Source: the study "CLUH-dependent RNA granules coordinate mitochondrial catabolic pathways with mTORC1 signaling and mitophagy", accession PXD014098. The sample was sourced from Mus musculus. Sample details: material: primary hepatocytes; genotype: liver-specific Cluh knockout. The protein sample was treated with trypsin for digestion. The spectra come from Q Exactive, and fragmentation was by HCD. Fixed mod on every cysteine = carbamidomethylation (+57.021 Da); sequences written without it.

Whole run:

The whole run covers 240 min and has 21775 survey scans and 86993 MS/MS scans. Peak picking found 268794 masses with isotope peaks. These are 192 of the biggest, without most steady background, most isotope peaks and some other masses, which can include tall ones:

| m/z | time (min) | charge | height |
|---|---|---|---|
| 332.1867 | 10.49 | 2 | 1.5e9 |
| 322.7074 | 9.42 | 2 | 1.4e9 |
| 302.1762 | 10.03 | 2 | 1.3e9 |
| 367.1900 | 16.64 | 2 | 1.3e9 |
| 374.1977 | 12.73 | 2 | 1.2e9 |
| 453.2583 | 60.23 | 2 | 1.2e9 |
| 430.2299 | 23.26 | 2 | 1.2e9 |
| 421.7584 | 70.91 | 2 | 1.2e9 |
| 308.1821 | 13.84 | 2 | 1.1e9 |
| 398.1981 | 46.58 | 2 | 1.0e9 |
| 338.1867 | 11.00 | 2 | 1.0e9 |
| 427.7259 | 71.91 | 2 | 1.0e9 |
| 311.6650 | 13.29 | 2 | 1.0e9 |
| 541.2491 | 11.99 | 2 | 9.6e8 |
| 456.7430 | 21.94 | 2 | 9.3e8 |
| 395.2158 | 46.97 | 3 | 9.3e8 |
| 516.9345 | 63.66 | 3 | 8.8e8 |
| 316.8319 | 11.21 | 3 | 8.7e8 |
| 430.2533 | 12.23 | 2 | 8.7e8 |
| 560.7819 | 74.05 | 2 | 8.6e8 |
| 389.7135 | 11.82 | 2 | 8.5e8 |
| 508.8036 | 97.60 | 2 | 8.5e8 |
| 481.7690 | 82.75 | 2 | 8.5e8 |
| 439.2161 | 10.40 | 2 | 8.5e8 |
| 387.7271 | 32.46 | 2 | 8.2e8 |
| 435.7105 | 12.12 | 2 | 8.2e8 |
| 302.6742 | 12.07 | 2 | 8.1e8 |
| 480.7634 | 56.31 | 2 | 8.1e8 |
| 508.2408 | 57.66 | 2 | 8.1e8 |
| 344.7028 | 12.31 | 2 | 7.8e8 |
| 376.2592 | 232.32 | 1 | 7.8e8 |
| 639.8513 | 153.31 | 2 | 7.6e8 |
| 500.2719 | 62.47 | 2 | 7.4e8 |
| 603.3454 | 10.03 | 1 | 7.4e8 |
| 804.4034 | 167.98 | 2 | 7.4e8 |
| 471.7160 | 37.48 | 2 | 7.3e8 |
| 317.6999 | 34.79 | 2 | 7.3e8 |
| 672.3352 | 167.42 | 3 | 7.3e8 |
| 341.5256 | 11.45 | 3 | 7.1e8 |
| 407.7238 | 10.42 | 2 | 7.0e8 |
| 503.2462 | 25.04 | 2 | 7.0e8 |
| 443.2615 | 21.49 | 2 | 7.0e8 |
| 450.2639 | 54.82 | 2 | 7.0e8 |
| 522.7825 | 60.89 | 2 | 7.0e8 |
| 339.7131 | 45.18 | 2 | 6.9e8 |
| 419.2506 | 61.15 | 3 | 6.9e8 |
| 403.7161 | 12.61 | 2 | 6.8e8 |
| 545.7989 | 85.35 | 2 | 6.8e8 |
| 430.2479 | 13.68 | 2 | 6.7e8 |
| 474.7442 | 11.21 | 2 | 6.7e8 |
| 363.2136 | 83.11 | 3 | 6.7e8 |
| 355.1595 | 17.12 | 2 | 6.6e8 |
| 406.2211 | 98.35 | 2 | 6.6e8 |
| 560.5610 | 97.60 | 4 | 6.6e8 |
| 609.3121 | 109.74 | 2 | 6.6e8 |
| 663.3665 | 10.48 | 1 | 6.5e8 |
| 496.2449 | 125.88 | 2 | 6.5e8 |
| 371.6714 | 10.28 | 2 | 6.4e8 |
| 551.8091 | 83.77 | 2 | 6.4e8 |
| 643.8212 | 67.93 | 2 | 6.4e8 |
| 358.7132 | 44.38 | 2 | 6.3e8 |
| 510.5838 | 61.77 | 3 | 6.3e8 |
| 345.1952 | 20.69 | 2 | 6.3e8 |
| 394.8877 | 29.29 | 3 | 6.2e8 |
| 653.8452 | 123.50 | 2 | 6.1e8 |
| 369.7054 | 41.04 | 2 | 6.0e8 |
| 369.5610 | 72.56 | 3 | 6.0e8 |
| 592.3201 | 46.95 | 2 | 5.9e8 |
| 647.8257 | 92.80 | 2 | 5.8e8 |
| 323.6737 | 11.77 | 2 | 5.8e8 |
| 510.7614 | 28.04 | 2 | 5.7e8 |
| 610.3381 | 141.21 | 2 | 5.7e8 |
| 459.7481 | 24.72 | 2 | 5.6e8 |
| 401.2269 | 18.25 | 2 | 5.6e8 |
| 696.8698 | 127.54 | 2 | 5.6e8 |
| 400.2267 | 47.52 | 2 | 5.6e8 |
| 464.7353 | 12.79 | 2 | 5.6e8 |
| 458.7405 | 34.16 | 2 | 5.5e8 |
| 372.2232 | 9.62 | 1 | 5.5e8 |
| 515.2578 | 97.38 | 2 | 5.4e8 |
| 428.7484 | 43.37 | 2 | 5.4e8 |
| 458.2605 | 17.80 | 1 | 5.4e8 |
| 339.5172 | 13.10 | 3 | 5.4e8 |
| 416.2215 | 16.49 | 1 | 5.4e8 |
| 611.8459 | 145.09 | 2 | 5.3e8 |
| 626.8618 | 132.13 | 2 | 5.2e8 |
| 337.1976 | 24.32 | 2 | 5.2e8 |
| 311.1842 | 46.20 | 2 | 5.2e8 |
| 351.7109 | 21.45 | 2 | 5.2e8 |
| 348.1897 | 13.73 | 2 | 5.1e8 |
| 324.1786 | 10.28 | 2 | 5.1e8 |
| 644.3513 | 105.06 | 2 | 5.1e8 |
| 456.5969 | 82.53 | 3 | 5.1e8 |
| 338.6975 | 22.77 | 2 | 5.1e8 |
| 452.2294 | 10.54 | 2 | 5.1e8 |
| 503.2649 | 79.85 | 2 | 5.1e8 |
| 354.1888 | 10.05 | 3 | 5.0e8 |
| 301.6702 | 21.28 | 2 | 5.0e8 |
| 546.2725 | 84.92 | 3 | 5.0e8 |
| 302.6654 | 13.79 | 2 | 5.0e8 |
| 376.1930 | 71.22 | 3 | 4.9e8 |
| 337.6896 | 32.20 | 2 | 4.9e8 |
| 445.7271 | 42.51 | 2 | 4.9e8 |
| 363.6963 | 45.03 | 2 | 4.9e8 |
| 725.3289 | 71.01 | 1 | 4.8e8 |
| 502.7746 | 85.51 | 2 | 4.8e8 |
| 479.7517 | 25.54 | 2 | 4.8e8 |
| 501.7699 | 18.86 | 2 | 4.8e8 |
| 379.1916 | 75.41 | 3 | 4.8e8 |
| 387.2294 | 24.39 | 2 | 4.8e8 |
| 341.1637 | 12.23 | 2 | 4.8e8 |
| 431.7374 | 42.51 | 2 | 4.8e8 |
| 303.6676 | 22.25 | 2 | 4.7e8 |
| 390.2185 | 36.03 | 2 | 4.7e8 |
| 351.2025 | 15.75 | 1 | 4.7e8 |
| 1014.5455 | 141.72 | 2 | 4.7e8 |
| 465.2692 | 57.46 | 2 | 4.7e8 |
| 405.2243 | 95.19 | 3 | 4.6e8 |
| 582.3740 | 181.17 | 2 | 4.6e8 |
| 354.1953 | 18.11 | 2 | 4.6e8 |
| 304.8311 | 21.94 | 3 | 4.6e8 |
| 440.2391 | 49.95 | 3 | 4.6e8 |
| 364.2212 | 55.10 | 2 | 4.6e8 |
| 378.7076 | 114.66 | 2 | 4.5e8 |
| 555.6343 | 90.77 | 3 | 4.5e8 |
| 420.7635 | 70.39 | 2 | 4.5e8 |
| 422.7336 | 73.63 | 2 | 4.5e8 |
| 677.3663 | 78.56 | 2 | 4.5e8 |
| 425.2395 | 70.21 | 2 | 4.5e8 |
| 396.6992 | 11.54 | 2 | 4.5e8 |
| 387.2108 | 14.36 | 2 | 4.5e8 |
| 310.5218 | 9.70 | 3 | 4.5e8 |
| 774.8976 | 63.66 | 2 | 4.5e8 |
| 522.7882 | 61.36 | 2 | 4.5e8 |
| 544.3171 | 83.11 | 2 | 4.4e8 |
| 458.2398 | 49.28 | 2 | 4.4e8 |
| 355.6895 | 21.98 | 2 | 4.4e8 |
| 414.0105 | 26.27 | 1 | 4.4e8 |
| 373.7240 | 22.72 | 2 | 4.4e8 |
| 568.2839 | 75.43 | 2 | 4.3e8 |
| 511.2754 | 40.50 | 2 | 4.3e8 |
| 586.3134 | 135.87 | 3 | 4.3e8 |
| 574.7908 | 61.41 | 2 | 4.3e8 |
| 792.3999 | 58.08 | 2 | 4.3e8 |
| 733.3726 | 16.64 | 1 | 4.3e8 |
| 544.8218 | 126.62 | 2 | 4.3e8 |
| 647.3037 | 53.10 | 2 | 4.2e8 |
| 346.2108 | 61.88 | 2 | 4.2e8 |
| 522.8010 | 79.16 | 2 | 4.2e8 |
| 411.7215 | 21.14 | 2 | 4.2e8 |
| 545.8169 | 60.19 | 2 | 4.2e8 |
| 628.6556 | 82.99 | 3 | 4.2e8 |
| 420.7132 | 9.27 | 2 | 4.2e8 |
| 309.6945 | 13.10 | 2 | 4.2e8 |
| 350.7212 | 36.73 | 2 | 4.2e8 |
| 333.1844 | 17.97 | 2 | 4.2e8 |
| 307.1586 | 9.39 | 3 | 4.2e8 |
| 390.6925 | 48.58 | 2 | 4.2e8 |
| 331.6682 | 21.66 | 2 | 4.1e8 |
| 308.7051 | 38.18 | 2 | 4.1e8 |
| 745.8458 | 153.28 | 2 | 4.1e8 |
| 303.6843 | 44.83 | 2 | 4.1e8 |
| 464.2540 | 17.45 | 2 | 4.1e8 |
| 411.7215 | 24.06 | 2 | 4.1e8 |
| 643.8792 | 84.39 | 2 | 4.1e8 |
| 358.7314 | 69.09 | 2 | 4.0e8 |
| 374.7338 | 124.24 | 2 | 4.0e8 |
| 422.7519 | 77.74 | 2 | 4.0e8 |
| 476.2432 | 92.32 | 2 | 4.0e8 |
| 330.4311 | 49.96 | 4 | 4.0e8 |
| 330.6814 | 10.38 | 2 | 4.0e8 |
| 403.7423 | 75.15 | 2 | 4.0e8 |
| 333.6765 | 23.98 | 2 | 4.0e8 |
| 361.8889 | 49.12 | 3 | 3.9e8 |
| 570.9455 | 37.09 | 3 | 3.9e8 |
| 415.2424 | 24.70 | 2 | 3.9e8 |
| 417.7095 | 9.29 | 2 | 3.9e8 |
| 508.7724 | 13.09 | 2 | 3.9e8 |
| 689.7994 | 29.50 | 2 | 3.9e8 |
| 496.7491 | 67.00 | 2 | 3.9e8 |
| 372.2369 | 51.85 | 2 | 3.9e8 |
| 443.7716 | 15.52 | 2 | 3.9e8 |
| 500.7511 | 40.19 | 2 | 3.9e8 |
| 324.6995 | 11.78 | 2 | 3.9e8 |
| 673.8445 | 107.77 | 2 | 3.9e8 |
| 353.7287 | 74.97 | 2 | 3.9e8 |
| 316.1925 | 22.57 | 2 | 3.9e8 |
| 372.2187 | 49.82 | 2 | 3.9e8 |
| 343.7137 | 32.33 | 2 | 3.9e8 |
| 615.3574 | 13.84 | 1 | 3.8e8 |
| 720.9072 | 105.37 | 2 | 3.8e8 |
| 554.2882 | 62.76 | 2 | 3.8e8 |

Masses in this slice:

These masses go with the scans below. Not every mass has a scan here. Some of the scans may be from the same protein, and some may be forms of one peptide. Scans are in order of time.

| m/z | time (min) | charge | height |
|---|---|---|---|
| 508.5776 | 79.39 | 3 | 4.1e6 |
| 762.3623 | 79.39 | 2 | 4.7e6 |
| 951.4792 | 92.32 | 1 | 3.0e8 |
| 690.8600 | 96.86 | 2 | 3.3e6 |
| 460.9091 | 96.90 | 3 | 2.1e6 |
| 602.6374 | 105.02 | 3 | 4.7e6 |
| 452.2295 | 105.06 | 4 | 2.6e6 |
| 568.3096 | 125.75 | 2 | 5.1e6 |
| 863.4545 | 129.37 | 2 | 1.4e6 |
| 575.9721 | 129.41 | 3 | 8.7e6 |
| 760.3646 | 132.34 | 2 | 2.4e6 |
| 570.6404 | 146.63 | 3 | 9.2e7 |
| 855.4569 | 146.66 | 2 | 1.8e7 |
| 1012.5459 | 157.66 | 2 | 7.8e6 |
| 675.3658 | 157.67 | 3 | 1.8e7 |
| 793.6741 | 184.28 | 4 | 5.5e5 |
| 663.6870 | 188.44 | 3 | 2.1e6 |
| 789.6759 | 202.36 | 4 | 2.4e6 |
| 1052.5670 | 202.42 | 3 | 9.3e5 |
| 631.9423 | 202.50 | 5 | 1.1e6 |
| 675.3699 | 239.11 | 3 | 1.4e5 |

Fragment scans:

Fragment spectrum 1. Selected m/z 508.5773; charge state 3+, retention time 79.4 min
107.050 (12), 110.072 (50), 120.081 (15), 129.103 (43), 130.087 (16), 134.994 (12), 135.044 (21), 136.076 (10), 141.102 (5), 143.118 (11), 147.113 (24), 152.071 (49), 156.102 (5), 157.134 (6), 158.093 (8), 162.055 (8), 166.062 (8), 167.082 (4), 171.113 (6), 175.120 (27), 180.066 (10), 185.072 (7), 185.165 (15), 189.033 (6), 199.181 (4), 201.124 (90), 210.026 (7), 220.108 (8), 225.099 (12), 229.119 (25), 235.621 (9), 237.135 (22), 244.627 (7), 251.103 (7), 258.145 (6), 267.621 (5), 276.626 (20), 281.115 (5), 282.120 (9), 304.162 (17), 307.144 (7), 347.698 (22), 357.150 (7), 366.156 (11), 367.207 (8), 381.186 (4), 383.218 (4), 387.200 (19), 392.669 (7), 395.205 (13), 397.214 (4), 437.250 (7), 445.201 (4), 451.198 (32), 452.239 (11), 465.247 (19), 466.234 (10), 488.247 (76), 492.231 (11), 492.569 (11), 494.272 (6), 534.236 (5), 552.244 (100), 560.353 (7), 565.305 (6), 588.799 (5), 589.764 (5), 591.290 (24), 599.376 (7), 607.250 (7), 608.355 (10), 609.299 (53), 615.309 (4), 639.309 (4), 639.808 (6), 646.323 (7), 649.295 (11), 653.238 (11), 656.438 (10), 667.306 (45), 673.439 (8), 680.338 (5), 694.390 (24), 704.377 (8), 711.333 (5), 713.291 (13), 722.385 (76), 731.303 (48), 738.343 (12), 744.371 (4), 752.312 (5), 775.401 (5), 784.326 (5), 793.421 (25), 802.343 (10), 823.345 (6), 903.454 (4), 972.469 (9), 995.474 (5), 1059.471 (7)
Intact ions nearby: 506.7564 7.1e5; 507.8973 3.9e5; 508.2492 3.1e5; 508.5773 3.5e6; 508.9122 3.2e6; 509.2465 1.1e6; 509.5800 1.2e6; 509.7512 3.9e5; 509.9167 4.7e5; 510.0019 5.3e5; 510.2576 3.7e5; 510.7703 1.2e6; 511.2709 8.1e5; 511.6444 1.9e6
Annotation:
175.120	y1 +R
304.162	y2 +E
731.303	y5 +YTM[Dioxidation]
366.156	y5^2+
802.343	y6 +A
1059.471	y9 +SGL
229.119	b2 +DI
465.247	b4 +VH
609.299	b6 +SG
722.385	b7 +L
793.421	b8 +A
397.214	b8^2+
158.093	y1-NH3
713.291	y5-H2O
357.150	y5-H2O^2+
784.326	y6-H2O
392.669	y6-H2O^2+
589.764	y10-H2O^2+
639.309	y11-H2O^2+
591.290	b6-H2O
704.377	b7-H2O
201.124	a2
437.250	a4
694.390	a7
258.145	internal SGL
282.120	internal HSG
381.186	internal VHSG
395.205	internal HSGL
110.072	H immonium
136.076	Y immonium
639.808	y11-H2O^2+ isotope
Candidate peptides:
* DIVHSGLAYTM[Dioxidation]ER, probability 85%

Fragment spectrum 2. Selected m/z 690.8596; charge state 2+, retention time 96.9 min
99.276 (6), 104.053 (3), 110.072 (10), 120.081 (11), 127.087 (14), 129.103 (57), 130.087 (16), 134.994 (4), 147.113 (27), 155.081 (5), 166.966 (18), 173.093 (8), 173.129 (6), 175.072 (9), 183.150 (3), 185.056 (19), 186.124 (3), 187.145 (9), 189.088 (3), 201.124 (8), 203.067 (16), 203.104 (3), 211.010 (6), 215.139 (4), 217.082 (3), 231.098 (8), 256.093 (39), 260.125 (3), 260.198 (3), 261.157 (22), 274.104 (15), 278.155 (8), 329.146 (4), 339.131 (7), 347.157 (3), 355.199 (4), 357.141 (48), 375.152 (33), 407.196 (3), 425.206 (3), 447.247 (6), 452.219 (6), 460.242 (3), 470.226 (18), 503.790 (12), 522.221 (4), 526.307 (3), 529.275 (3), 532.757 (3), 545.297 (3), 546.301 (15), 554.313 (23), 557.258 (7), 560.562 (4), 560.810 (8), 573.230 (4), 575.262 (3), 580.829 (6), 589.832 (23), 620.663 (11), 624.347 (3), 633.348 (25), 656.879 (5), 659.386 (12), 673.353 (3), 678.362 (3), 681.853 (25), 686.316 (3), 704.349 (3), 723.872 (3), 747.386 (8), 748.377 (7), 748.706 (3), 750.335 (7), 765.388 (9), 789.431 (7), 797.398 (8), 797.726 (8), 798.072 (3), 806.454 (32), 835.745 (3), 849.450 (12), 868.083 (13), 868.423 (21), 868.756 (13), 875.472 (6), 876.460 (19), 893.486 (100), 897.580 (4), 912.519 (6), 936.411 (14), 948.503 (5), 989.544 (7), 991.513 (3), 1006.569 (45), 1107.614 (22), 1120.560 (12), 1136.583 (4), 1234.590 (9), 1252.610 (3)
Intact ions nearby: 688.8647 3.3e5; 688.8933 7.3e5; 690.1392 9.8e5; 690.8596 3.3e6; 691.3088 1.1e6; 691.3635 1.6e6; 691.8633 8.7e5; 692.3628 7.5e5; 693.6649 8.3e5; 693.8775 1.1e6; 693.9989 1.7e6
Annotation:
147.113	y1 +K
261.157	y2 +N
546.301	y4 +RE
659.386	y5 +L
806.454	y6 +F
893.486	y7 +S
447.247	y7^2+
1006.569	y8 +L
503.790	y8^2+
1107.614	y9 +T
554.313	y9^2+
589.832	y10^2+ +A
633.348	y11^2+ +S
203.067	b2 +DS
274.104	b3 +A
375.152	b4 +T
1120.560	b10
129.103	y1-H2O
130.087	y1-NH3
529.275	y4-NH3
789.431	y6-NH3
875.472	y7-H2O
876.460	y7-NH3
989.544	y8-NH3
580.829	y10-H2O^2+
624.347	y11-H2O^2+
185.056	b2-H2O
256.093	b3-H2O
357.141	b4-H2O
470.226	b5-H2O
557.258	b6-H2O
175.072	a2
347.157	a4
681.853	precursor-H2O^2+
155.081	internal AT-H2O
173.093	internal AT
173.129	internal LS-CO
187.145	internal TL-CO
201.124	internal LS
215.139	internal TL
260.125	internal SAT
120.081	F immonium
Candidate peptides:
* DSATLSFLRENK, probability 99%

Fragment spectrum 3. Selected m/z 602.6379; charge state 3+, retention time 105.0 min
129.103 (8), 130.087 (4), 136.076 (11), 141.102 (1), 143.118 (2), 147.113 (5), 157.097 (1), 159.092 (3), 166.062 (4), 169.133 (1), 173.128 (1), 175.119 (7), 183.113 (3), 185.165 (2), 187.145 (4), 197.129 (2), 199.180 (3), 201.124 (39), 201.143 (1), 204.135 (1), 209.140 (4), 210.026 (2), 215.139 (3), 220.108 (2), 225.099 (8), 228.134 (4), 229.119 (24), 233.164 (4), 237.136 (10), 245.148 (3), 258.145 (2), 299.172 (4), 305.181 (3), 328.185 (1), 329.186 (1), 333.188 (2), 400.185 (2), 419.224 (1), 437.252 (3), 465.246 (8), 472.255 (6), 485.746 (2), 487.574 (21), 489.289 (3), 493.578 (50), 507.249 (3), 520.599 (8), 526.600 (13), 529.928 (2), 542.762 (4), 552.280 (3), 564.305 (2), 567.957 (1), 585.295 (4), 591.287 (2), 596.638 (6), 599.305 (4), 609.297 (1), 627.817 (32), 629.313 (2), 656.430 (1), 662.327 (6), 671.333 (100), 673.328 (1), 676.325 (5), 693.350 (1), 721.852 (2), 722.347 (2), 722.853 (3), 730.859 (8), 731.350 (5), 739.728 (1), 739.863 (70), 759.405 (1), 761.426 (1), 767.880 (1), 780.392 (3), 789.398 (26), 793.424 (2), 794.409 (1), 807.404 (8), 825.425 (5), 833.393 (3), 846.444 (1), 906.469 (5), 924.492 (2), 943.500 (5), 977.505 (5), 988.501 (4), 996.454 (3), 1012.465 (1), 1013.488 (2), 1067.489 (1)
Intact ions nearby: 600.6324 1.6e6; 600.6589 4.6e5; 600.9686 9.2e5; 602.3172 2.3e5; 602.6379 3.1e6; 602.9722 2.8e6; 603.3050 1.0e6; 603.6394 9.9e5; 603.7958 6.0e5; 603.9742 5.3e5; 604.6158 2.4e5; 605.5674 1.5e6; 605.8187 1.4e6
Against scan 1, the neutral mass is about 282.18 Da heavier. Recurring here: scan 1's b2, b4, b6, b8 and y1. Shifted by that mass, divided by the ion's charge: that scan's y5 to 1013.488 (y8 here), y5^2+ to 507.249 (y8^2+ here).
Annotation:
175.119	y1 +R
333.188	y3 +SA
489.289	y4 +R
245.148	y4^2+
1013.488	y8
507.249	y8^2+
542.762	y9^2+ +A
599.305	y10^2+ +L
627.817	y11^2+ +G
671.333	y12^2+ +S
739.863	y13^2+ +H
493.578	y13^3+
789.398	y14^2+ +V
526.600	y14^3+
229.119	b2 +DI
328.185	b3 +V
465.246	b4 +H
552.280	b5 +S
609.297	b6 +G
793.424	b8 +LA
833.393	y7-NH3
996.454	y8-NH3
1067.489	y9-NH3
662.327	y12-H2O^2+
730.859	y13-H2O^2+
780.392	y14-H2O^2+
591.287	b6-H2O
201.124	a2
437.252	a4
596.638	precursor-H2O^3+
209.140	internal VH-CO
225.099	internal HS
237.136	internal VH
258.145	internal SGL
136.076	Y immonium
Candidate peptides:
* DIVHSGLAYTMERSAR, probability 99%

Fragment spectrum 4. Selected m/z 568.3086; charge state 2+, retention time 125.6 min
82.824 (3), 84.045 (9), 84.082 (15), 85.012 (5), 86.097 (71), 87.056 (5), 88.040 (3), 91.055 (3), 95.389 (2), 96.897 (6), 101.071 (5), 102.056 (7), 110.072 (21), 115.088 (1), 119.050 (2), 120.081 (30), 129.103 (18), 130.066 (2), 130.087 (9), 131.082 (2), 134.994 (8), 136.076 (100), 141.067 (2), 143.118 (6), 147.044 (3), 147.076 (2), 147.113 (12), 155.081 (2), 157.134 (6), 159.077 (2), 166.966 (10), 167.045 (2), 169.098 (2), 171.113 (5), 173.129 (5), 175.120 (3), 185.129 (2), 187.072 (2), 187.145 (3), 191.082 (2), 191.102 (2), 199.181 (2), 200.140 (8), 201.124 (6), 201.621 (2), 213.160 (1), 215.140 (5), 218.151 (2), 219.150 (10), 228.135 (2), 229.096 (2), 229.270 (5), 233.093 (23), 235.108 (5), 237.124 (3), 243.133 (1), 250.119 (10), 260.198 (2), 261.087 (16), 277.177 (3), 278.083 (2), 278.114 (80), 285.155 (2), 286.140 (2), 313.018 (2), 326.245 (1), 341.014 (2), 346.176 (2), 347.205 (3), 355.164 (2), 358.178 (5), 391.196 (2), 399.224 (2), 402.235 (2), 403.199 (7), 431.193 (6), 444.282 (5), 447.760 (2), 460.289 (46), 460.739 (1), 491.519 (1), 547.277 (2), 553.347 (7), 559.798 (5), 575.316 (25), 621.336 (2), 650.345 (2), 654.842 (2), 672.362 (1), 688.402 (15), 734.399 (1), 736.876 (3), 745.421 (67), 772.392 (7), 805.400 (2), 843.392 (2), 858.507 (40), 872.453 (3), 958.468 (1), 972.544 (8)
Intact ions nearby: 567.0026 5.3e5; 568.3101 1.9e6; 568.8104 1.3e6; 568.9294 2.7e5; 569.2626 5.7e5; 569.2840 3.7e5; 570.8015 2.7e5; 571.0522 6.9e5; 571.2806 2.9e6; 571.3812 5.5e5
Annotation:
191.102	y2 +TA
347.205	y3 +R
460.289	y4 +L
575.316	y5 +D
688.402	y6 +L
745.421	y7 +G
858.507	y8 +L
972.544	y9 +N
278.114	b2 +YN
391.196	b3 +L
261.087	b2-NH3
431.193	b4-NH3
772.392	b7-NH3
250.119	a2
559.798	precursor-NH3^2+
143.118	internal LG-CO
171.113	internal LG
200.140	internal NL-CO
228.135	internal NL
285.155	internal NLG
286.140	internal GLD
399.224	internal LGLD
86.097	L/I immonium
87.056	N immonium
88.040	D immonium
136.076	Y immonium
Candidate peptides:
* YNLGLDLRTA, probability 99%

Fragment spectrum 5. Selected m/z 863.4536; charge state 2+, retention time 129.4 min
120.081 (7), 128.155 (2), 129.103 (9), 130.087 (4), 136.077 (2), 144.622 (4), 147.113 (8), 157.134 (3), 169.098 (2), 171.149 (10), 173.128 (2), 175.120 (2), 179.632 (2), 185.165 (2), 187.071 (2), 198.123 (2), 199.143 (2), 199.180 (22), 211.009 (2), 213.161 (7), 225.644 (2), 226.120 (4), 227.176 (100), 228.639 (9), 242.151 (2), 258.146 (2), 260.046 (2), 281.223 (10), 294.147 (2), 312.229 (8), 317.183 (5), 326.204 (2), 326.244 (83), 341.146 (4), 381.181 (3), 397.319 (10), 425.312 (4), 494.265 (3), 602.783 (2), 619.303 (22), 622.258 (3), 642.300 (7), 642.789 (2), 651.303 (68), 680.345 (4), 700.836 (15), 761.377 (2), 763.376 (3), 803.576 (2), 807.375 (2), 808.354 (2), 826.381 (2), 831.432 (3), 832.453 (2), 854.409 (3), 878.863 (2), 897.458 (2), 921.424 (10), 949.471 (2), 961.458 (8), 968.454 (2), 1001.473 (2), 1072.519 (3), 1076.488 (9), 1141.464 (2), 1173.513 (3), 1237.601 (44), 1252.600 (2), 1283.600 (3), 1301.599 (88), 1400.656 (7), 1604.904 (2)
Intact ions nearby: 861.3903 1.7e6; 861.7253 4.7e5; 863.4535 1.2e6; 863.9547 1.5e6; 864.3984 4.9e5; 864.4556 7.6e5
Annotation:
147.113	y1 +K
294.147	y2 +M[Oxidation]
381.181	y3 +S
494.265	y4 +L
680.345	y5 +W
961.458	y8 +GSH
1076.488	y9 +D
1301.599	y11 +PQ
651.303	y11^2+
1400.656	y12 +V
700.836	y12^2+
227.176	b2 +LL
326.244	b3 +V
425.312	b4 +V
129.103	y1-H2O
130.087	y1-NH3
317.183	y3-CH4SO
897.458	y8-CH4SO
1237.601	y11-CH4SO
619.303	y11-CH4SO^2+
642.300	y11-H2O^2+
642.789	y11-NH3^2+
199.180	a2
397.319	a4
171.149	internal VV-CO
185.165	internal LV-CO
198.123	internal PQ-CO
199.143	internal VV
213.161	internal LV
226.120	internal PQ
312.229	internal LVV
341.146	internal PQD
622.258	internal PQDGSH
Candidate peptides:
* LLVVPQDGSHWLSM[Oxidation]K, probability 99%

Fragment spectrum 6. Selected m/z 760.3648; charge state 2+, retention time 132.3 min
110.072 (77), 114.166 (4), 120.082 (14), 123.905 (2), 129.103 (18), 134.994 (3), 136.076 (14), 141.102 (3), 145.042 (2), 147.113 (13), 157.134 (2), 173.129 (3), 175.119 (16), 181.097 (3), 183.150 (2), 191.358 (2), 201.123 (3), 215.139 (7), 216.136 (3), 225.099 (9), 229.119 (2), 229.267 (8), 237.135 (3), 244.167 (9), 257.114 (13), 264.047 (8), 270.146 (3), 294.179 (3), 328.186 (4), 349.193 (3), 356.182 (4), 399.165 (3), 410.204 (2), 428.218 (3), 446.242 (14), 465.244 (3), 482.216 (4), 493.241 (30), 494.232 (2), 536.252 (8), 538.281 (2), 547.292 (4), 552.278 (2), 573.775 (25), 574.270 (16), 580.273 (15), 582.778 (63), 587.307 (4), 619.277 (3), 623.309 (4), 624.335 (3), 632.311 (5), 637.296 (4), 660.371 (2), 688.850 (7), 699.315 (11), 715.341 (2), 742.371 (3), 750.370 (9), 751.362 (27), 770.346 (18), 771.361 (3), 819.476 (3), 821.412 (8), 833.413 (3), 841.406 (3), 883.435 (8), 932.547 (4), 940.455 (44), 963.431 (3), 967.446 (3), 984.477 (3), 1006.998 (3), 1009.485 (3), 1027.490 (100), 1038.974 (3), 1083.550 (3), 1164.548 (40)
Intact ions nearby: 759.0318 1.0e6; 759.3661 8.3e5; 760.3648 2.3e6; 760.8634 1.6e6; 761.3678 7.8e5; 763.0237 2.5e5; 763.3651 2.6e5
Annotation:
175.119	y1 +R
536.252	y4 +TME
699.315	y5 +Y
770.346	y6 +A
883.435	y7 +L
940.455	y8 +G
1027.490	y9 +S
1164.548	y10 +H
582.778	y10^2+
632.311	y11^2+ +V
688.850	y12^2+ +I
257.114	b2 +[Formyl]-DI
356.182	b3 +V
493.241	b4 +H
580.273	b5 +S
637.296	b6 +G
750.370	b7 +L
821.412	b8 +A
984.477	b9 +Y
1009.485	y9-H2O
573.775	y10-H2O^2+
574.270	y10-NH3^2+
623.309	y11-H2O^2+
619.277	b6-H2O
229.119	a2
328.186	a3
465.244	a4
552.278	a5
751.362	precursor-H2O^2+
225.099	internal HS
237.135	internal VH
110.072	H immonium
136.076	Y immonium
Candidate peptides:
* [Formyl]-DIVHSGLAYTMER, probability 80%

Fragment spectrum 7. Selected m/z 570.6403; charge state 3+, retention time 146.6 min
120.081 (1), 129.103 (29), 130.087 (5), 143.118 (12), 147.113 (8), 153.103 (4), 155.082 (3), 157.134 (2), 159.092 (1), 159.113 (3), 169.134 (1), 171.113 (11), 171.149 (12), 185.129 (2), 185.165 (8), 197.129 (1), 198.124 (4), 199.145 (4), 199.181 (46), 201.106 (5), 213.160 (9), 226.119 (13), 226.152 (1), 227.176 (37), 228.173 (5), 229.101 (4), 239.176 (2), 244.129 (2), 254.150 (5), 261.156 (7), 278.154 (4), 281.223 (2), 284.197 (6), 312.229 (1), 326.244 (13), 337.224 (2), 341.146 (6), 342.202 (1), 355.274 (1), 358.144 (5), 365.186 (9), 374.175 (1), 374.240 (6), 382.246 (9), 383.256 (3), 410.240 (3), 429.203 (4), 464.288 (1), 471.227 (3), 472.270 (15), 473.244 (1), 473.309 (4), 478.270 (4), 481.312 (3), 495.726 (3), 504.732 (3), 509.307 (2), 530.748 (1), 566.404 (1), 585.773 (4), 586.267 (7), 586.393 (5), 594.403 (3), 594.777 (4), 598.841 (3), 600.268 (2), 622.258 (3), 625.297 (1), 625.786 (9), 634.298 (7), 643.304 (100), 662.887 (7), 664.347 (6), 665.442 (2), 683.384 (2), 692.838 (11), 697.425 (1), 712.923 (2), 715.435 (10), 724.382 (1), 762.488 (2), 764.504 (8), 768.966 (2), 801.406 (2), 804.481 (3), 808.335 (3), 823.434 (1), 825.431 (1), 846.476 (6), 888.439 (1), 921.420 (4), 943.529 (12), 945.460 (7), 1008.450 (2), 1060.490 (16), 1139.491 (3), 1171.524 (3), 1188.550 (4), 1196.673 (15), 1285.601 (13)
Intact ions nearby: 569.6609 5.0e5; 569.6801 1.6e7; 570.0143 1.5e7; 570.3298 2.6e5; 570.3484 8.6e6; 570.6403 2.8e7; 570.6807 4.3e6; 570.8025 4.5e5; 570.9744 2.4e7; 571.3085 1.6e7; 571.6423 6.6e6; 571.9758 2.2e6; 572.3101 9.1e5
Relative to scan 5, the neutral mass is about 15.99 Da lighter. Recurring here: that scan's b2, b3 and y1. Shifted by that mass: scan 5's y2 to 278.154, y3 to 365.186, y4 to 478.270, y5 to 664.347, y8 to 945.460.
Annotation:
147.113	y1 +K
278.154	y2 +M
365.186	y3 +S
478.270	y4 +L
664.347	y5 +W
801.406	y6 +H
888.439	y7 +S
945.460	y8 +G
1060.490	y9 +D
530.748	y9^2+
1188.550	y10 +Q
594.777	y10^2+
1285.601	y11 +P
643.304	y11^2+
692.838	y12^2+ +V
227.176	b2 +LL
326.244	b3 +V
129.103	y1-H2O
130.087	y1-NH3
1171.524	y10-NH3
585.773	y10-H2O^2+
586.267	y10-NH3^2+
634.298	y11-H2O^2+
199.181	a2
169.134	internal VP-CO
171.149	internal VV-CO
185.165	internal LV-CO
197.129	internal VP
198.124	internal PQ-CO
199.145	internal VV
213.160	internal LV
226.119	internal PQ
312.229	internal LVV
341.146	internal PQD
622.258	internal PQDGSH
159.092	W immonium
Candidate peptides:
* LLVVPQDGSHWLSMK, probability 99%
Likely co-fragmented peptide: VAIVKPGVPMEIVLNK (3+, m/z 569.68): b2 171.113, y2 261.156, b3 284.197, y3 374.240, y4 473.309, y5 586.393, y6 715.435, b8 764.504, y7 846.476, y8 943.529, y11 1196.673

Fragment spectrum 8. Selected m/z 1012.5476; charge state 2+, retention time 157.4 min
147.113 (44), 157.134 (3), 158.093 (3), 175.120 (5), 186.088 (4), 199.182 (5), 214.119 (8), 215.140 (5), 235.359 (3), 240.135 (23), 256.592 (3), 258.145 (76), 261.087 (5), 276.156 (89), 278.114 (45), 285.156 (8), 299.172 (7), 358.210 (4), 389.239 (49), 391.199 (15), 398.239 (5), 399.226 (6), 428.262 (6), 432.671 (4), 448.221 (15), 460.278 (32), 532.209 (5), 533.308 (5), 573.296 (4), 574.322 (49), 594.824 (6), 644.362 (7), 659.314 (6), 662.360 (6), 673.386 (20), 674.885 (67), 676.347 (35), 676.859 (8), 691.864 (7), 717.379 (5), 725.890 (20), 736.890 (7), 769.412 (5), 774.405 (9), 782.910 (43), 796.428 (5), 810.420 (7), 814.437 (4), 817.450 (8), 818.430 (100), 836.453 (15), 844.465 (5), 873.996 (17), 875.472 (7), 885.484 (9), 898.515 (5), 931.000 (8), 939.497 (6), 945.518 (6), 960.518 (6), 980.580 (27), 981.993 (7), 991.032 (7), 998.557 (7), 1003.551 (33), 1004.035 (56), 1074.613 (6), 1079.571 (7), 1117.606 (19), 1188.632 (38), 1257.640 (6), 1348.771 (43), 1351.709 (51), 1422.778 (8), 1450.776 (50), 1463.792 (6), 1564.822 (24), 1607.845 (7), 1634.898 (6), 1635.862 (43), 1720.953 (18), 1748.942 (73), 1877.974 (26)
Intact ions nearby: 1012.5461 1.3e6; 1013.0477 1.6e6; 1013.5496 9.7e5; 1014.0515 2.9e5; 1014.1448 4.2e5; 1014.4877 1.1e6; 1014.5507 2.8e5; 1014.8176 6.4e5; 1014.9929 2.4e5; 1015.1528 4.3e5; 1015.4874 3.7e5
Relative to scan 4, the neutral mass is about 888.48 Da heavier. The peaks in common include that scan's b2 and b3. Shifted by that mass: that scan's y2 to 1079.571 (y10 here), y4 to 1348.771 (y12 here), y5 to 1463.792 (y13 here).
Annotation:
147.113	y1 +K
276.156	y2 +E
389.239	y3 +I
460.278	y4 +A
574.322	y5 +N
673.386	y6 +V
836.453	y7 +Y
1079.571	y10 +TAA
1348.771	y12 +LR
674.885	y12^2+
1463.792	y13 +D
817.450	y15^2+ +GL
873.996	y16^2+ +L
931.000	y17^2+ +N
278.114	b2 +YN
391.199	b3 +L
448.221	b4 +G
945.518	b8
1117.606	b10 +TA
1188.632	b11 +A
594.824	b11^2+
1351.709	b12 +Y
676.347	b12^2+
1450.776	b13 +V
725.890	b13^2+
1564.822	b14 +N
782.910	b14^2+
1635.862	b15 +A
818.430	b15^2+
1748.942	b16 +I
1877.974	b17 +E
939.497	b17^2+
258.145	y2-H2O
960.518	y9-H2O
261.087	b2-NH3
659.314	b6-NH3
717.379	b13-NH3^2+
774.405	b14-NH3^2+
1422.778	a13
1720.953	a16
1003.551	precursor-H2O^2+
1004.035	precursor-NH3^2+
158.093	internal NA-CO
186.088	internal NA
214.119	internal VN
285.156	internal NLG
299.172	internal NAI
398.239	internal NLGL
399.226	internal LGLD
Candidate peptides:
* YNLGLDLRTAAYVNAIEK, probability 99%

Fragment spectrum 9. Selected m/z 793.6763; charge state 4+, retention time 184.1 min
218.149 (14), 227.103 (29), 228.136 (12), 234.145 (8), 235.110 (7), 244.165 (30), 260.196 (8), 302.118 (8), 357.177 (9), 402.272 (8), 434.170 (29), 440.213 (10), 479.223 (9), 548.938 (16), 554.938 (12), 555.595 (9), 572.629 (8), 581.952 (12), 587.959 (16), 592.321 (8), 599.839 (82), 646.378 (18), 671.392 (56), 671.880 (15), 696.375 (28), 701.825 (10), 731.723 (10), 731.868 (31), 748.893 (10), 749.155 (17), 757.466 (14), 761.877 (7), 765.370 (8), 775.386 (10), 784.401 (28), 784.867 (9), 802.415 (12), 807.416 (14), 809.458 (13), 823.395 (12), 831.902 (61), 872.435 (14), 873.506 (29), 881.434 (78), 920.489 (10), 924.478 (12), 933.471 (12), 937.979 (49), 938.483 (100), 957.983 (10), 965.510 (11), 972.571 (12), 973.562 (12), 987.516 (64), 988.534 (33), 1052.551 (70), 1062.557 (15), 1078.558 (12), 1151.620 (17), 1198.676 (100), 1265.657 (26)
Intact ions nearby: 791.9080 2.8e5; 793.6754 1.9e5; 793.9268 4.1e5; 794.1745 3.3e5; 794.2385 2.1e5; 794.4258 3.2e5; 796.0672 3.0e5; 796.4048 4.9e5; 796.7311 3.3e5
Annotation:
234.145	y2 +SK
646.378	y6
873.506	y8 +NL
972.571	y9 +V
1198.676	y11 +PE
599.839	y11^2+
831.902	b14^2+
554.938	b14^3+
881.434	b15^2+ +V
587.959	b15^3+
937.979	b16^2+ +L
987.516	b17^2+ +V
823.395	b14-NH3^2+
872.435	b15-H2O^2+
440.213	internal PEVN
938.483	b16^2+ isotope
Candidate peptides:
* EIVEHLSERGHDIM[Oxidation]VLVPEVNLLLGESK, probability 90%

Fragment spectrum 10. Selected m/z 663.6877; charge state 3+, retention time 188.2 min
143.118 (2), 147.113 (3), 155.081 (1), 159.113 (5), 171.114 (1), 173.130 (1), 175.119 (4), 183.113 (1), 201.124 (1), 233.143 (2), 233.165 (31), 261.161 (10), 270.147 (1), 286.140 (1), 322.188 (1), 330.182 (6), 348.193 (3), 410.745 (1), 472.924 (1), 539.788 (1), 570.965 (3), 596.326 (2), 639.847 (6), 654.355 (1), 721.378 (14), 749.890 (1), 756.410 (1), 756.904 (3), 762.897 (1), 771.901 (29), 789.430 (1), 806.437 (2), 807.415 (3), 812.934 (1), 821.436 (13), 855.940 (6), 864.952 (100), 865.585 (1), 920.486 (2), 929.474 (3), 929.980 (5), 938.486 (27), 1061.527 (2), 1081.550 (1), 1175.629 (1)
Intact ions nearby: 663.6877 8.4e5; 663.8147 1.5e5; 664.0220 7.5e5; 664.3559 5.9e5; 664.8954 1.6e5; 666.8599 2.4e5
Annotation:
175.119	y1 +R
322.188	y2 +F
410.745	y6^2+
539.788	y8^2+ +EE
596.326	y9^2+ +L
639.847	y10^2+ +S
721.378	y11^2+ +Y
771.901	y12^2+ +T
821.436	y13^2+ +V
864.952	y14^2+ +S
938.486	y15^2+ +F
261.161	b2 +IF
348.193	b3 +S
762.897	y12-H2O^2+
855.940	y14-H2O^2+
929.474	y15-H2O^2+
929.980	y15-NH3^2+
330.182	b3-H2O
233.165	a2
173.130	internal VT-CO
183.113	internal VT-H2O
201.124	internal VT
Candidate peptides:
* IFSVTYSLEELQTRFR, probability 99%

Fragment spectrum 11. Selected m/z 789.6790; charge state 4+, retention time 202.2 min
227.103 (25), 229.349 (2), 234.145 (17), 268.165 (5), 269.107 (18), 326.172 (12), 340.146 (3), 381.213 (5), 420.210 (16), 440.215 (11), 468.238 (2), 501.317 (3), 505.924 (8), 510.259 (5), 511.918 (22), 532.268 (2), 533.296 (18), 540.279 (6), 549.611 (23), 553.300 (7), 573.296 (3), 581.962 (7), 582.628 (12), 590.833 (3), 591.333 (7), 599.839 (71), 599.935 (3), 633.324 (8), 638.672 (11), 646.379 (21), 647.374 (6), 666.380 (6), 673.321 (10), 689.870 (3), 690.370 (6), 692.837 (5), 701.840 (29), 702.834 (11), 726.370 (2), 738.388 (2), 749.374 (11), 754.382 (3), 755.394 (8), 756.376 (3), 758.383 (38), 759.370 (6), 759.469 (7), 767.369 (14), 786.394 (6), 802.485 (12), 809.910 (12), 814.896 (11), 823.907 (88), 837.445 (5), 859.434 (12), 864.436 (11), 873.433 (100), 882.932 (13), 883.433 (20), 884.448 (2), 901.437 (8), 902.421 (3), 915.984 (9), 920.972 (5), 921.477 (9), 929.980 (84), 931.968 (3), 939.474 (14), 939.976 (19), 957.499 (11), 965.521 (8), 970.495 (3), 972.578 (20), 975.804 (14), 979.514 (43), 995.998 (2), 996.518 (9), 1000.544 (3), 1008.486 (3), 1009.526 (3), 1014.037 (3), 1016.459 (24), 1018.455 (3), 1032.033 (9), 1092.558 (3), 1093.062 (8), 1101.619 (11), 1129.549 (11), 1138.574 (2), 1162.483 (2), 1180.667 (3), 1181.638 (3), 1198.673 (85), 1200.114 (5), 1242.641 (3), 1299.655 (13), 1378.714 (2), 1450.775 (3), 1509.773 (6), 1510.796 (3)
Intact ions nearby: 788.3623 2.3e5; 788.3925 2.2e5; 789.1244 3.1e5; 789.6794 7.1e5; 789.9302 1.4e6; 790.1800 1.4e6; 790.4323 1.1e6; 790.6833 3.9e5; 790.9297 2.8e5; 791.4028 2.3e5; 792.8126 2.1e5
Compared with scan 9, the neutral mass is about 15.99 Da lighter. Recurring here: that scan's y2, y6, y9, y11 and y11^2+. Shifted by that mass, divided by the ion's charge: scan 9's b14^2+ to 823.907, b14^3+ to 549.611, b15^2+ to 873.433, b15^3+ to 582.628, b16^2+ to 929.980.
Annotation:
234.145	y2 +SK
420.210	y4 +GE
533.296	y5 +L
646.379	y6 +L
759.469	y7 +L
972.578	y9 +VN
1101.619	y10 +E
1198.673	y11 +P
599.839	y11^2+
701.840	b12^2+
758.383	b13^2+ +I
505.924	b13^3+
823.907	b14^2+ +M
549.611	b14^3+
873.433	b15^2+ +V
582.628	b15^3+
929.980	b16^2+ +L
979.514	b17^2+ +V
1092.558	b19^2+ +PE
837.445	b22^3+ +VNL
1180.667	y11-H2O
1181.638	y11-NH3
590.833	y11-H2O^2+
591.333	y11-NH3^2+
692.837	b12-H2O^2+
749.374	b13-H2O^2+
814.896	b14-H2O^2+
864.436	b15-H2O^2+
920.972	b16-H2O^2+
921.477	b16-NH3^2+
227.103	internal PE
326.172	internal VPE
440.215	internal PEVN
553.300	internal PEVNL
666.380	internal PEVNLL
1093.062	b19^2+ isotope
Candidate peptides:
* EIVEHLSERGHDIMVLVPEVNLLLGESK, probability 90%
Likely co-fragmented peptide: MHAAYIRPGGVHQDLPLGLLDDIYEFSK (4+, m/z 789.66): b2 269.107, b3 340.146, y3 381.213, y4 510.259, y5 673.321, y7 901.437, y8 1016.459, y9 1129.549, y11 1299.655

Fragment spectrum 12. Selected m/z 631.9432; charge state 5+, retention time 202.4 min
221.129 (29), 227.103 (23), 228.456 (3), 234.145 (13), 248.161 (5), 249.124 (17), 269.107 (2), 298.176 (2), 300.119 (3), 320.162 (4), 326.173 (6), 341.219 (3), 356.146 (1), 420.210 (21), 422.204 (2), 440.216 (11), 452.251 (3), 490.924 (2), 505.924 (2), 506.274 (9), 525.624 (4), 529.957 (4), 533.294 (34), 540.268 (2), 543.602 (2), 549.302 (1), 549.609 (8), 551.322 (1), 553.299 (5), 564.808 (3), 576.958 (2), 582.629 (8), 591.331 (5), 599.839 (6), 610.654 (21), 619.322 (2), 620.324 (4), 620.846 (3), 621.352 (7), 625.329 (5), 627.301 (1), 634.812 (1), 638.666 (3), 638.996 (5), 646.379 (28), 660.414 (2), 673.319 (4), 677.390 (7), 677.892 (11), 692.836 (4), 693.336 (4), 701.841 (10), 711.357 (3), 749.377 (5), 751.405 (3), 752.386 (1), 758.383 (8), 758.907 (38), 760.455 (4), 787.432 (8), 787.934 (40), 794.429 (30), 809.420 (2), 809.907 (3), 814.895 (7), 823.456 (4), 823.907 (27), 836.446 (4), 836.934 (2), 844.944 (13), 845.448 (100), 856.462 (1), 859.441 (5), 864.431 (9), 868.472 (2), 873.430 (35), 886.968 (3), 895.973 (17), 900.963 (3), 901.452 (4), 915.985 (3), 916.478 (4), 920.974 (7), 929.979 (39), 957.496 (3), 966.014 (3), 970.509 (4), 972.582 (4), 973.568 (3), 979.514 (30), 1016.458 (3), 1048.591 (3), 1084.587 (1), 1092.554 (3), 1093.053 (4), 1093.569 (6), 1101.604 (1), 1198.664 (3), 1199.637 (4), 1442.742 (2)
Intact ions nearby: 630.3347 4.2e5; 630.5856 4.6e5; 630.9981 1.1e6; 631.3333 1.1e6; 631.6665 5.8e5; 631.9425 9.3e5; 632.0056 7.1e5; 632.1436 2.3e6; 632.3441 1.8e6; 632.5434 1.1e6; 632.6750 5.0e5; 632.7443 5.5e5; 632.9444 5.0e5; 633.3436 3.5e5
Same neutral mass as scan 11, in a different charge state and at about the same time. Shared peaks include scan 11's y2, y4, y5, y6, y9, y10, y11 and y11^2+.
Annotation:
234.145	y2 +SK
420.210	y4 +GE
533.294	y5 +L
646.379	y6 +L
972.582	y9 +VNL
1101.604	y10 +E
1198.664	y11 +P
599.839	y11^2+
1093.569	b9
701.841	b12^2+ +GHD
758.383	b13^2+ +I
505.924	b13^3+
823.907	b14^2+ +M
549.609	b14^3+
873.430	b15^2+ +V
582.629	b15^3+
929.979	b16^2+ +L
620.324	b16^3+
979.514	b17^2+ +V
1092.554	b19^2+ +PE
1084.587	y10-NH3
591.331	y11-NH3^2+
692.836	b12-H2O^2+
693.336	b12-NH3^2+
749.377	b13-H2O^2+
814.895	b14-H2O^2+
864.431	b15-H2O^2+
920.974	b16-H2O^2+
970.509	b17-H2O^2+
326.173	internal VPE
341.219	internal NLL
440.216	internal PEVN
553.299	internal PEVNL
1093.053	b19^2+ isotope
Candidate peptides:
* EIVEHLSERGHDIMVLVPEVNLLLGESK, probability 90%

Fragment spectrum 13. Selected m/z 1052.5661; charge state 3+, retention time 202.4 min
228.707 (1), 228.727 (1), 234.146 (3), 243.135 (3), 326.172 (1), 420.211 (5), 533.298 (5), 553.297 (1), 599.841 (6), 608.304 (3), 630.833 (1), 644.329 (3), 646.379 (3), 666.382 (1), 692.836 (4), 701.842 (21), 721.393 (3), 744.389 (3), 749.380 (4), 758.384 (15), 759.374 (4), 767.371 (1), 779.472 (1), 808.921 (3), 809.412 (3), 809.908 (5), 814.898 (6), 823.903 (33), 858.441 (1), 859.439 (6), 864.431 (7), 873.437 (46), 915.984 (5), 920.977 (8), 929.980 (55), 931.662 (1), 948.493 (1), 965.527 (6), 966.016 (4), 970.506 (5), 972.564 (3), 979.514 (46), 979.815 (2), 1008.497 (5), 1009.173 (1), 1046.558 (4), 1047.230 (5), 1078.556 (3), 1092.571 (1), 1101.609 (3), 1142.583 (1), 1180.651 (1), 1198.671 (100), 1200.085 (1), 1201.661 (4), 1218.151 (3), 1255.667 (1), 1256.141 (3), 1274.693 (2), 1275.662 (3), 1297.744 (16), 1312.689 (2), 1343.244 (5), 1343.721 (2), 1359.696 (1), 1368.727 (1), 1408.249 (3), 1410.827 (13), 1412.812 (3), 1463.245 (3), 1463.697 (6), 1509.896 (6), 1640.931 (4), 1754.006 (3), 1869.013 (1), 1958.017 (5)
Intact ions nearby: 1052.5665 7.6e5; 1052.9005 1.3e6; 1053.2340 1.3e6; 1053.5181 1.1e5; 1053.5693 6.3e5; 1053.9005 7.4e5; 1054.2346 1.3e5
Same neutral mass as scan 12, at another charge and at about the same time. Shared peaks include scan 12's y2, y4, y5, y6, y9, y10, y11 and y11^2+.
Annotation:
234.146	y2 +SK
420.211	y4 +GE
533.298	y5 +L
646.379	y6 +L
972.564	y9 +VNL
1101.609	y10 +E
1198.671	y11 +P
599.841	y11^2+
1297.744	y12 +V
1410.827	y13 +L
1509.896	y14 +V
1640.931	y15 +M
1754.006	y16 +I
1218.151	y22^2+
1274.693	y23^2+ +L
1343.244	y24^2+ +H
243.135	b2 +EI
608.304	b5 +VEH
721.393	b6 +L
644.329	b11^2+
701.842	b12^2+ +D
758.384	b13^2+ +I
823.903	b14^2+ +M
873.437	b15^2+ +V
929.980	b16^2+ +L
1958.017	b17 +V
979.514	b17^2+
1092.571	b19^2+ +PE
1255.667	b22^2+ +VNL
1368.727	b24^2+ +LL
1180.651	y11-H2O
692.836	b12-H2O^2+
749.380	b13-H2O^2+
814.898	b14-H2O^2+
864.431	b15-H2O^2+
920.977	b16-H2O^2+
970.506	b17-H2O^2+
1046.558	precursor-H2O^3+
326.172	internal VPE
553.297	internal PEVNL
666.382	internal PEVNLL
Candidate peptides:
* EIVEHLSERGHDIMVLVPEVNLLLGESK, probability 98%

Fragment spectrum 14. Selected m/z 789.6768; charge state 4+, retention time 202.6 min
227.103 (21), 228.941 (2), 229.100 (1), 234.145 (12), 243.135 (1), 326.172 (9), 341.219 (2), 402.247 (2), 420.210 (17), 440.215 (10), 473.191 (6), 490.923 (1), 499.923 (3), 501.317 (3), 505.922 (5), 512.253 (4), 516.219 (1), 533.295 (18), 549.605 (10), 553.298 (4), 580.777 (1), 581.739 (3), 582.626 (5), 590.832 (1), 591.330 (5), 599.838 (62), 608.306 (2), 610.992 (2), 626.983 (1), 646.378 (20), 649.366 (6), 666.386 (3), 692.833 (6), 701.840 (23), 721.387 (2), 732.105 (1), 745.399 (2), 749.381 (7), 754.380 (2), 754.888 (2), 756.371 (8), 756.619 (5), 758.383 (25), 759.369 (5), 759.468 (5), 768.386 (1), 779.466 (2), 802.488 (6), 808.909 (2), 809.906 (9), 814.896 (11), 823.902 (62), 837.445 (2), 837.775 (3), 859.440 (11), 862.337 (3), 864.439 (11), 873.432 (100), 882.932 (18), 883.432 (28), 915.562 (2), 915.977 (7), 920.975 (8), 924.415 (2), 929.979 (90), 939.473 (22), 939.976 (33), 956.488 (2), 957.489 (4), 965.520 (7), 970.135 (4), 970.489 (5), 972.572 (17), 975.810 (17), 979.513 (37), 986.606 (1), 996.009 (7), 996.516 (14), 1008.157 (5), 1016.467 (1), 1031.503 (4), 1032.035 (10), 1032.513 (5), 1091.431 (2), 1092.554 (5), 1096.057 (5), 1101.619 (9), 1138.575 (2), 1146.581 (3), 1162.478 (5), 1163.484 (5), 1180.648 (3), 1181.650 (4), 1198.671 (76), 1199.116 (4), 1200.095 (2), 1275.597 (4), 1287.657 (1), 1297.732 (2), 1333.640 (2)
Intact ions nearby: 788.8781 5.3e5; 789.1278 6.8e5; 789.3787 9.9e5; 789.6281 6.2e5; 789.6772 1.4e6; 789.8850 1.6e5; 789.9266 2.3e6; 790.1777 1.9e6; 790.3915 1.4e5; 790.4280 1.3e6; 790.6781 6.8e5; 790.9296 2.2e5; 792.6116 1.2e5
The same neutral mass as scan 12, at another charge and at about the same time. The peaks in common include scan 12's y2, y4, y5, y6, y9, y10, y11 and y11^2+.
Annotation:
234.145	y2 +SK
420.210	y4 +GE
533.295	y5 +L
646.378	y6 +L
759.468	y7 +L
972.572	y9 +VN
1101.619	y10 +E
1198.671	y11 +P
599.838	y11^2+
1297.732	y12 +V
649.366	y12^2+
243.135	b2 +EI
608.306	b5 +VEH
721.387	b6 +L
1287.657	b11
701.840	b12^2+ +D
758.383	b13^2+ +I
505.922	b13^3+
823.902	b14^2+ +M
549.605	b14^3+
873.432	b15^2+ +V
582.626	b15^3+
929.979	b16^2+ +L
979.513	b17^2+ +V
1092.554	b19^2+ +PE
1199.116	b21^2+ +VN
837.445	b22^3+ +L
1180.648	y11-H2O
1181.650	y11-NH3
590.832	y11-H2O^2+
591.330	y11-NH3^2+
692.833	b12-H2O^2+
749.381	b13-H2O^2+
814.896	b14-H2O^2+
864.439	b15-H2O^2+
920.975	b16-H2O^2+
227.103	internal PE
326.172	internal VPE
341.219	internal NLL
440.215	internal PEVN
553.298	internal PEVNL
666.386	internal PEVNLL
837.775	b22^3+ isotope
Candidate peptides:
* EIVEHLSERGHDIMVLVPEVNLLLGESK, probability 99%

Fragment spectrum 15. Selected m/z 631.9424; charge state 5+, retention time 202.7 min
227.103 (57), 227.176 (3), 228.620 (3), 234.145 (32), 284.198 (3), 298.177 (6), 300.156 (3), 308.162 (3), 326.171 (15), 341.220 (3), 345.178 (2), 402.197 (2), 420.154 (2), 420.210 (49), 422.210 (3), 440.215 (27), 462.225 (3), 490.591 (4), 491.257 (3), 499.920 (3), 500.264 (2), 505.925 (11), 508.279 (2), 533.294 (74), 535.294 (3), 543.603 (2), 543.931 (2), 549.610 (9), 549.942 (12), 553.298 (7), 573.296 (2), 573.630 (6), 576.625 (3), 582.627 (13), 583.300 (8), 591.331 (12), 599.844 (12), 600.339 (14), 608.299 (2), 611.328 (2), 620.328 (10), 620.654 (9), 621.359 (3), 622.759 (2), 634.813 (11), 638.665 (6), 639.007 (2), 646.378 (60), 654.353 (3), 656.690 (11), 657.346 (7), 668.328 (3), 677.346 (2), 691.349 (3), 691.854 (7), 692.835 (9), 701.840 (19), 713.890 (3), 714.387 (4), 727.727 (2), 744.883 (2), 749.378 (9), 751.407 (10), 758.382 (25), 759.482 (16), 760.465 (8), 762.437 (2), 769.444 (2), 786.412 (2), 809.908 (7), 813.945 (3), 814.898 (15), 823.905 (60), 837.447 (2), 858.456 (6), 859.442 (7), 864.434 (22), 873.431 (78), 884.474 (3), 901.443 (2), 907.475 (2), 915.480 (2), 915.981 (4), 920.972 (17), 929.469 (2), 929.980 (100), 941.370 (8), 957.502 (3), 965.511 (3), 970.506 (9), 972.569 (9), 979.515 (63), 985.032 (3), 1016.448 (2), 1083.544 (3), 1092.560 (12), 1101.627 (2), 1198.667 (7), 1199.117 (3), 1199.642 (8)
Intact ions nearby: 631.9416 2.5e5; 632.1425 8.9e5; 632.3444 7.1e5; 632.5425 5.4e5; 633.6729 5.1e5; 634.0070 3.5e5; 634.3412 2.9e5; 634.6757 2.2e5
Same neutral mass as scan 13, in a different charge state and at about the same time. Shared peaks include scan 13's y2, y4, y5, y6, y9, y10, y11 and y11^2+.
Annotation:
234.145	y2 +SK
420.210	y4 +GE
533.294	y5 +L
646.378	y6 +L
972.569	y9 +VNL
1101.627	y10 +E
1198.667	y11 +P
599.844	y11^2+
608.299	b5
701.840	b12^2+
758.382	b13^2+ +I
505.925	b13^3+
823.905	b14^2+ +M
549.610	b14^3+
873.431	b15^2+ +V
582.627	b15^3+
929.980	b16^2+ +L
620.328	b16^3+
979.515	b17^2+ +V
1092.560	b19^2+ +PE
1199.117	b21^2+ +VN
837.447	b22^3+ +L
345.178	y3-H2O
402.197	y4-H2O
591.331	y11-NH3^2+
692.835	b12-H2O^2+
749.378	b13-H2O^2+
814.898	b14-H2O^2+
864.434	b15-H2O^2+
920.972	b16-H2O^2+
970.506	b17-H2O^2+
1083.544	b19-H2O^2+
227.103	internal PE
227.176	internal LL
284.198	internal LLG
300.156	internal LGE
308.162	internal VPE-H2O
326.171	internal VPE
341.220	internal NLL
440.215	internal PEVN
553.298	internal PEVNL
549.942	b14^3+ isotope
Candidate peptides:
* EIVEHLSERGHDIMVLVPEVNLLLGESK, probability 99%

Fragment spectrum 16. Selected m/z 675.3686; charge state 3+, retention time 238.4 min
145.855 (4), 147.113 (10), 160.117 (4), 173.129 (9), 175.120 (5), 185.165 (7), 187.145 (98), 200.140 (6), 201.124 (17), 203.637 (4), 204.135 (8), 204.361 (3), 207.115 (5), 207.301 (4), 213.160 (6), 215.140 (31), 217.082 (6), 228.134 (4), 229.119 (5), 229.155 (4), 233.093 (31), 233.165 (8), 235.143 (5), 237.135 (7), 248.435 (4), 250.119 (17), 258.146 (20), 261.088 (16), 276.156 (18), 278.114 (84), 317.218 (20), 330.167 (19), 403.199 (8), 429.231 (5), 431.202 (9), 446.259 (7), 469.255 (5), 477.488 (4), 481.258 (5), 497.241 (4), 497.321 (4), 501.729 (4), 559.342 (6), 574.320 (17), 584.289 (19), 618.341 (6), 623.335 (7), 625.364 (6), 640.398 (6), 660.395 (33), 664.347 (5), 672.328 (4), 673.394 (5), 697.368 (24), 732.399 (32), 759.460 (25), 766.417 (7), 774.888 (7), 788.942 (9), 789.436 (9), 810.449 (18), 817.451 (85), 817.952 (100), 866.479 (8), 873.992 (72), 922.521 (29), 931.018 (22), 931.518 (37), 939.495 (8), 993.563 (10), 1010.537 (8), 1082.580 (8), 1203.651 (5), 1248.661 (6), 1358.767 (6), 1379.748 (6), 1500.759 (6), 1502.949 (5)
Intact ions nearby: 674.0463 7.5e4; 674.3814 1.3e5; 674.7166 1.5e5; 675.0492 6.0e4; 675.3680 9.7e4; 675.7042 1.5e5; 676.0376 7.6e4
Same neutral mass as scan 8, at another charge, but 81 min later. The peaks in common include scan 8's b17^2+, y1, y2, y5, y6, y15^2+, y16^2+ and y17^2+.
Annotation:
147.113	y1 +K
276.156	y2 +E
574.320	y5 +NAI
673.394	y6 +V
618.341	y11^2+
732.399	y13^2+ +DL
788.942	y14^2+ +L
817.451	y15^2+ +G
873.992	y16^2+ +L
931.018	y17^2+ +N
278.114	b2 +YN
939.495	b17^2+
258.146	y2-H2O
481.258	y9-NH3^2+
261.088	b2-NH3
250.119	a2
817.952	y15^2+ isotope
931.518	y17^2+ isotope
Candidate peptides:
* YNLGLDLRTAAYVNAIEK, probability 99%

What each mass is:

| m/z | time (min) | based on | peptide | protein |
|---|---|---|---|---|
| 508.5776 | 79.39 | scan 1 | DIVHSGLAYTM[Dioxidation]ER | Glud1 |
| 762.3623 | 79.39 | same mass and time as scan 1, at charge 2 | DIVHSGLAYTM[Dioxidation]ER | Glud1 |
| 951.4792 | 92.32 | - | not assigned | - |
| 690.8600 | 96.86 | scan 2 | DSATLSFLRENK | Ugt1a6 |
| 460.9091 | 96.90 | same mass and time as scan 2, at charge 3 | DSATLSFLRENK | Ugt1a6 |
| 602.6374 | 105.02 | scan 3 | DIVHSGLAYTMERSAR | Glud1 |
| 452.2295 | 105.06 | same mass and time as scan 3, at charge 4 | DIVHSGLAYTMERSAR | Glud1 |
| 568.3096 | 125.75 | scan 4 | YNLGLDLRTA | Glud1 |
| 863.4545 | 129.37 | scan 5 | LLVVPQDGSHWLSM[Oxidation]K | Ugt1a6 |
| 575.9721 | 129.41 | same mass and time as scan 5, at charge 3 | LLVVPQDGSHWLSM[Oxidation]K | Ugt1a6 |
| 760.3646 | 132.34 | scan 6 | [Formyl]-DIVHSGLAYTMER (uncertain) | Glud1, if the peptide is right |
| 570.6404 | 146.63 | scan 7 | LLVVPQDGSHWLSMK | Ugt1a6 |
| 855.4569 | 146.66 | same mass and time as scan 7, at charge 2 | LLVVPQDGSHWLSMK | Ugt1a6 |
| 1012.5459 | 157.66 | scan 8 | YNLGLDLRTAAYVNAIEK | Glud1 |
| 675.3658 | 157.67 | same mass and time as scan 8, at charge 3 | YNLGLDLRTAAYVNAIEK | Glud1 |
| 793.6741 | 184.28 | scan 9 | EIVEHLSERGHDIM[Oxidation]VLVPEVNLLLGESK | Ugt1a6 |
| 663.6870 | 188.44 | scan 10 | IFSVTYSLEELQTRFR | Ugt1a6 |
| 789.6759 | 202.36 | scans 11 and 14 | EIVEHLSERGHDIMVLVPEVNLLLGESK | Ugt1a6 |
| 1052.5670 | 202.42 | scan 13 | EIVEHLSERGHDIMVLVPEVNLLLGESK | Ugt1a6 |
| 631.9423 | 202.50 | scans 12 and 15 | EIVEHLSERGHDIMVLVPEVNLLLGESK | Ugt1a6 |
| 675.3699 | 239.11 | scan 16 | YNLGLDLRTAAYVNAIEK | Glud1 |

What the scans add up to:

- Scans 1, 3, 4, 8 and 16: 4 peptides of Glutamate dehydrogenase 1, mitochondrial (Glud1, P26443). These scans cover residues 504-519 and 528-545 of its 558 residues. Scan 6 may belong here too.
- Scans 2, 5, 7, 9, 10, 11, 12, 13, 14 and 15: 4 peptides of UDP-glucuronosyltransferase 1A6 (Ugt1a6, Q64435). These scans cover residues 29-71, 77-92 and 132-143 of its 531 residues.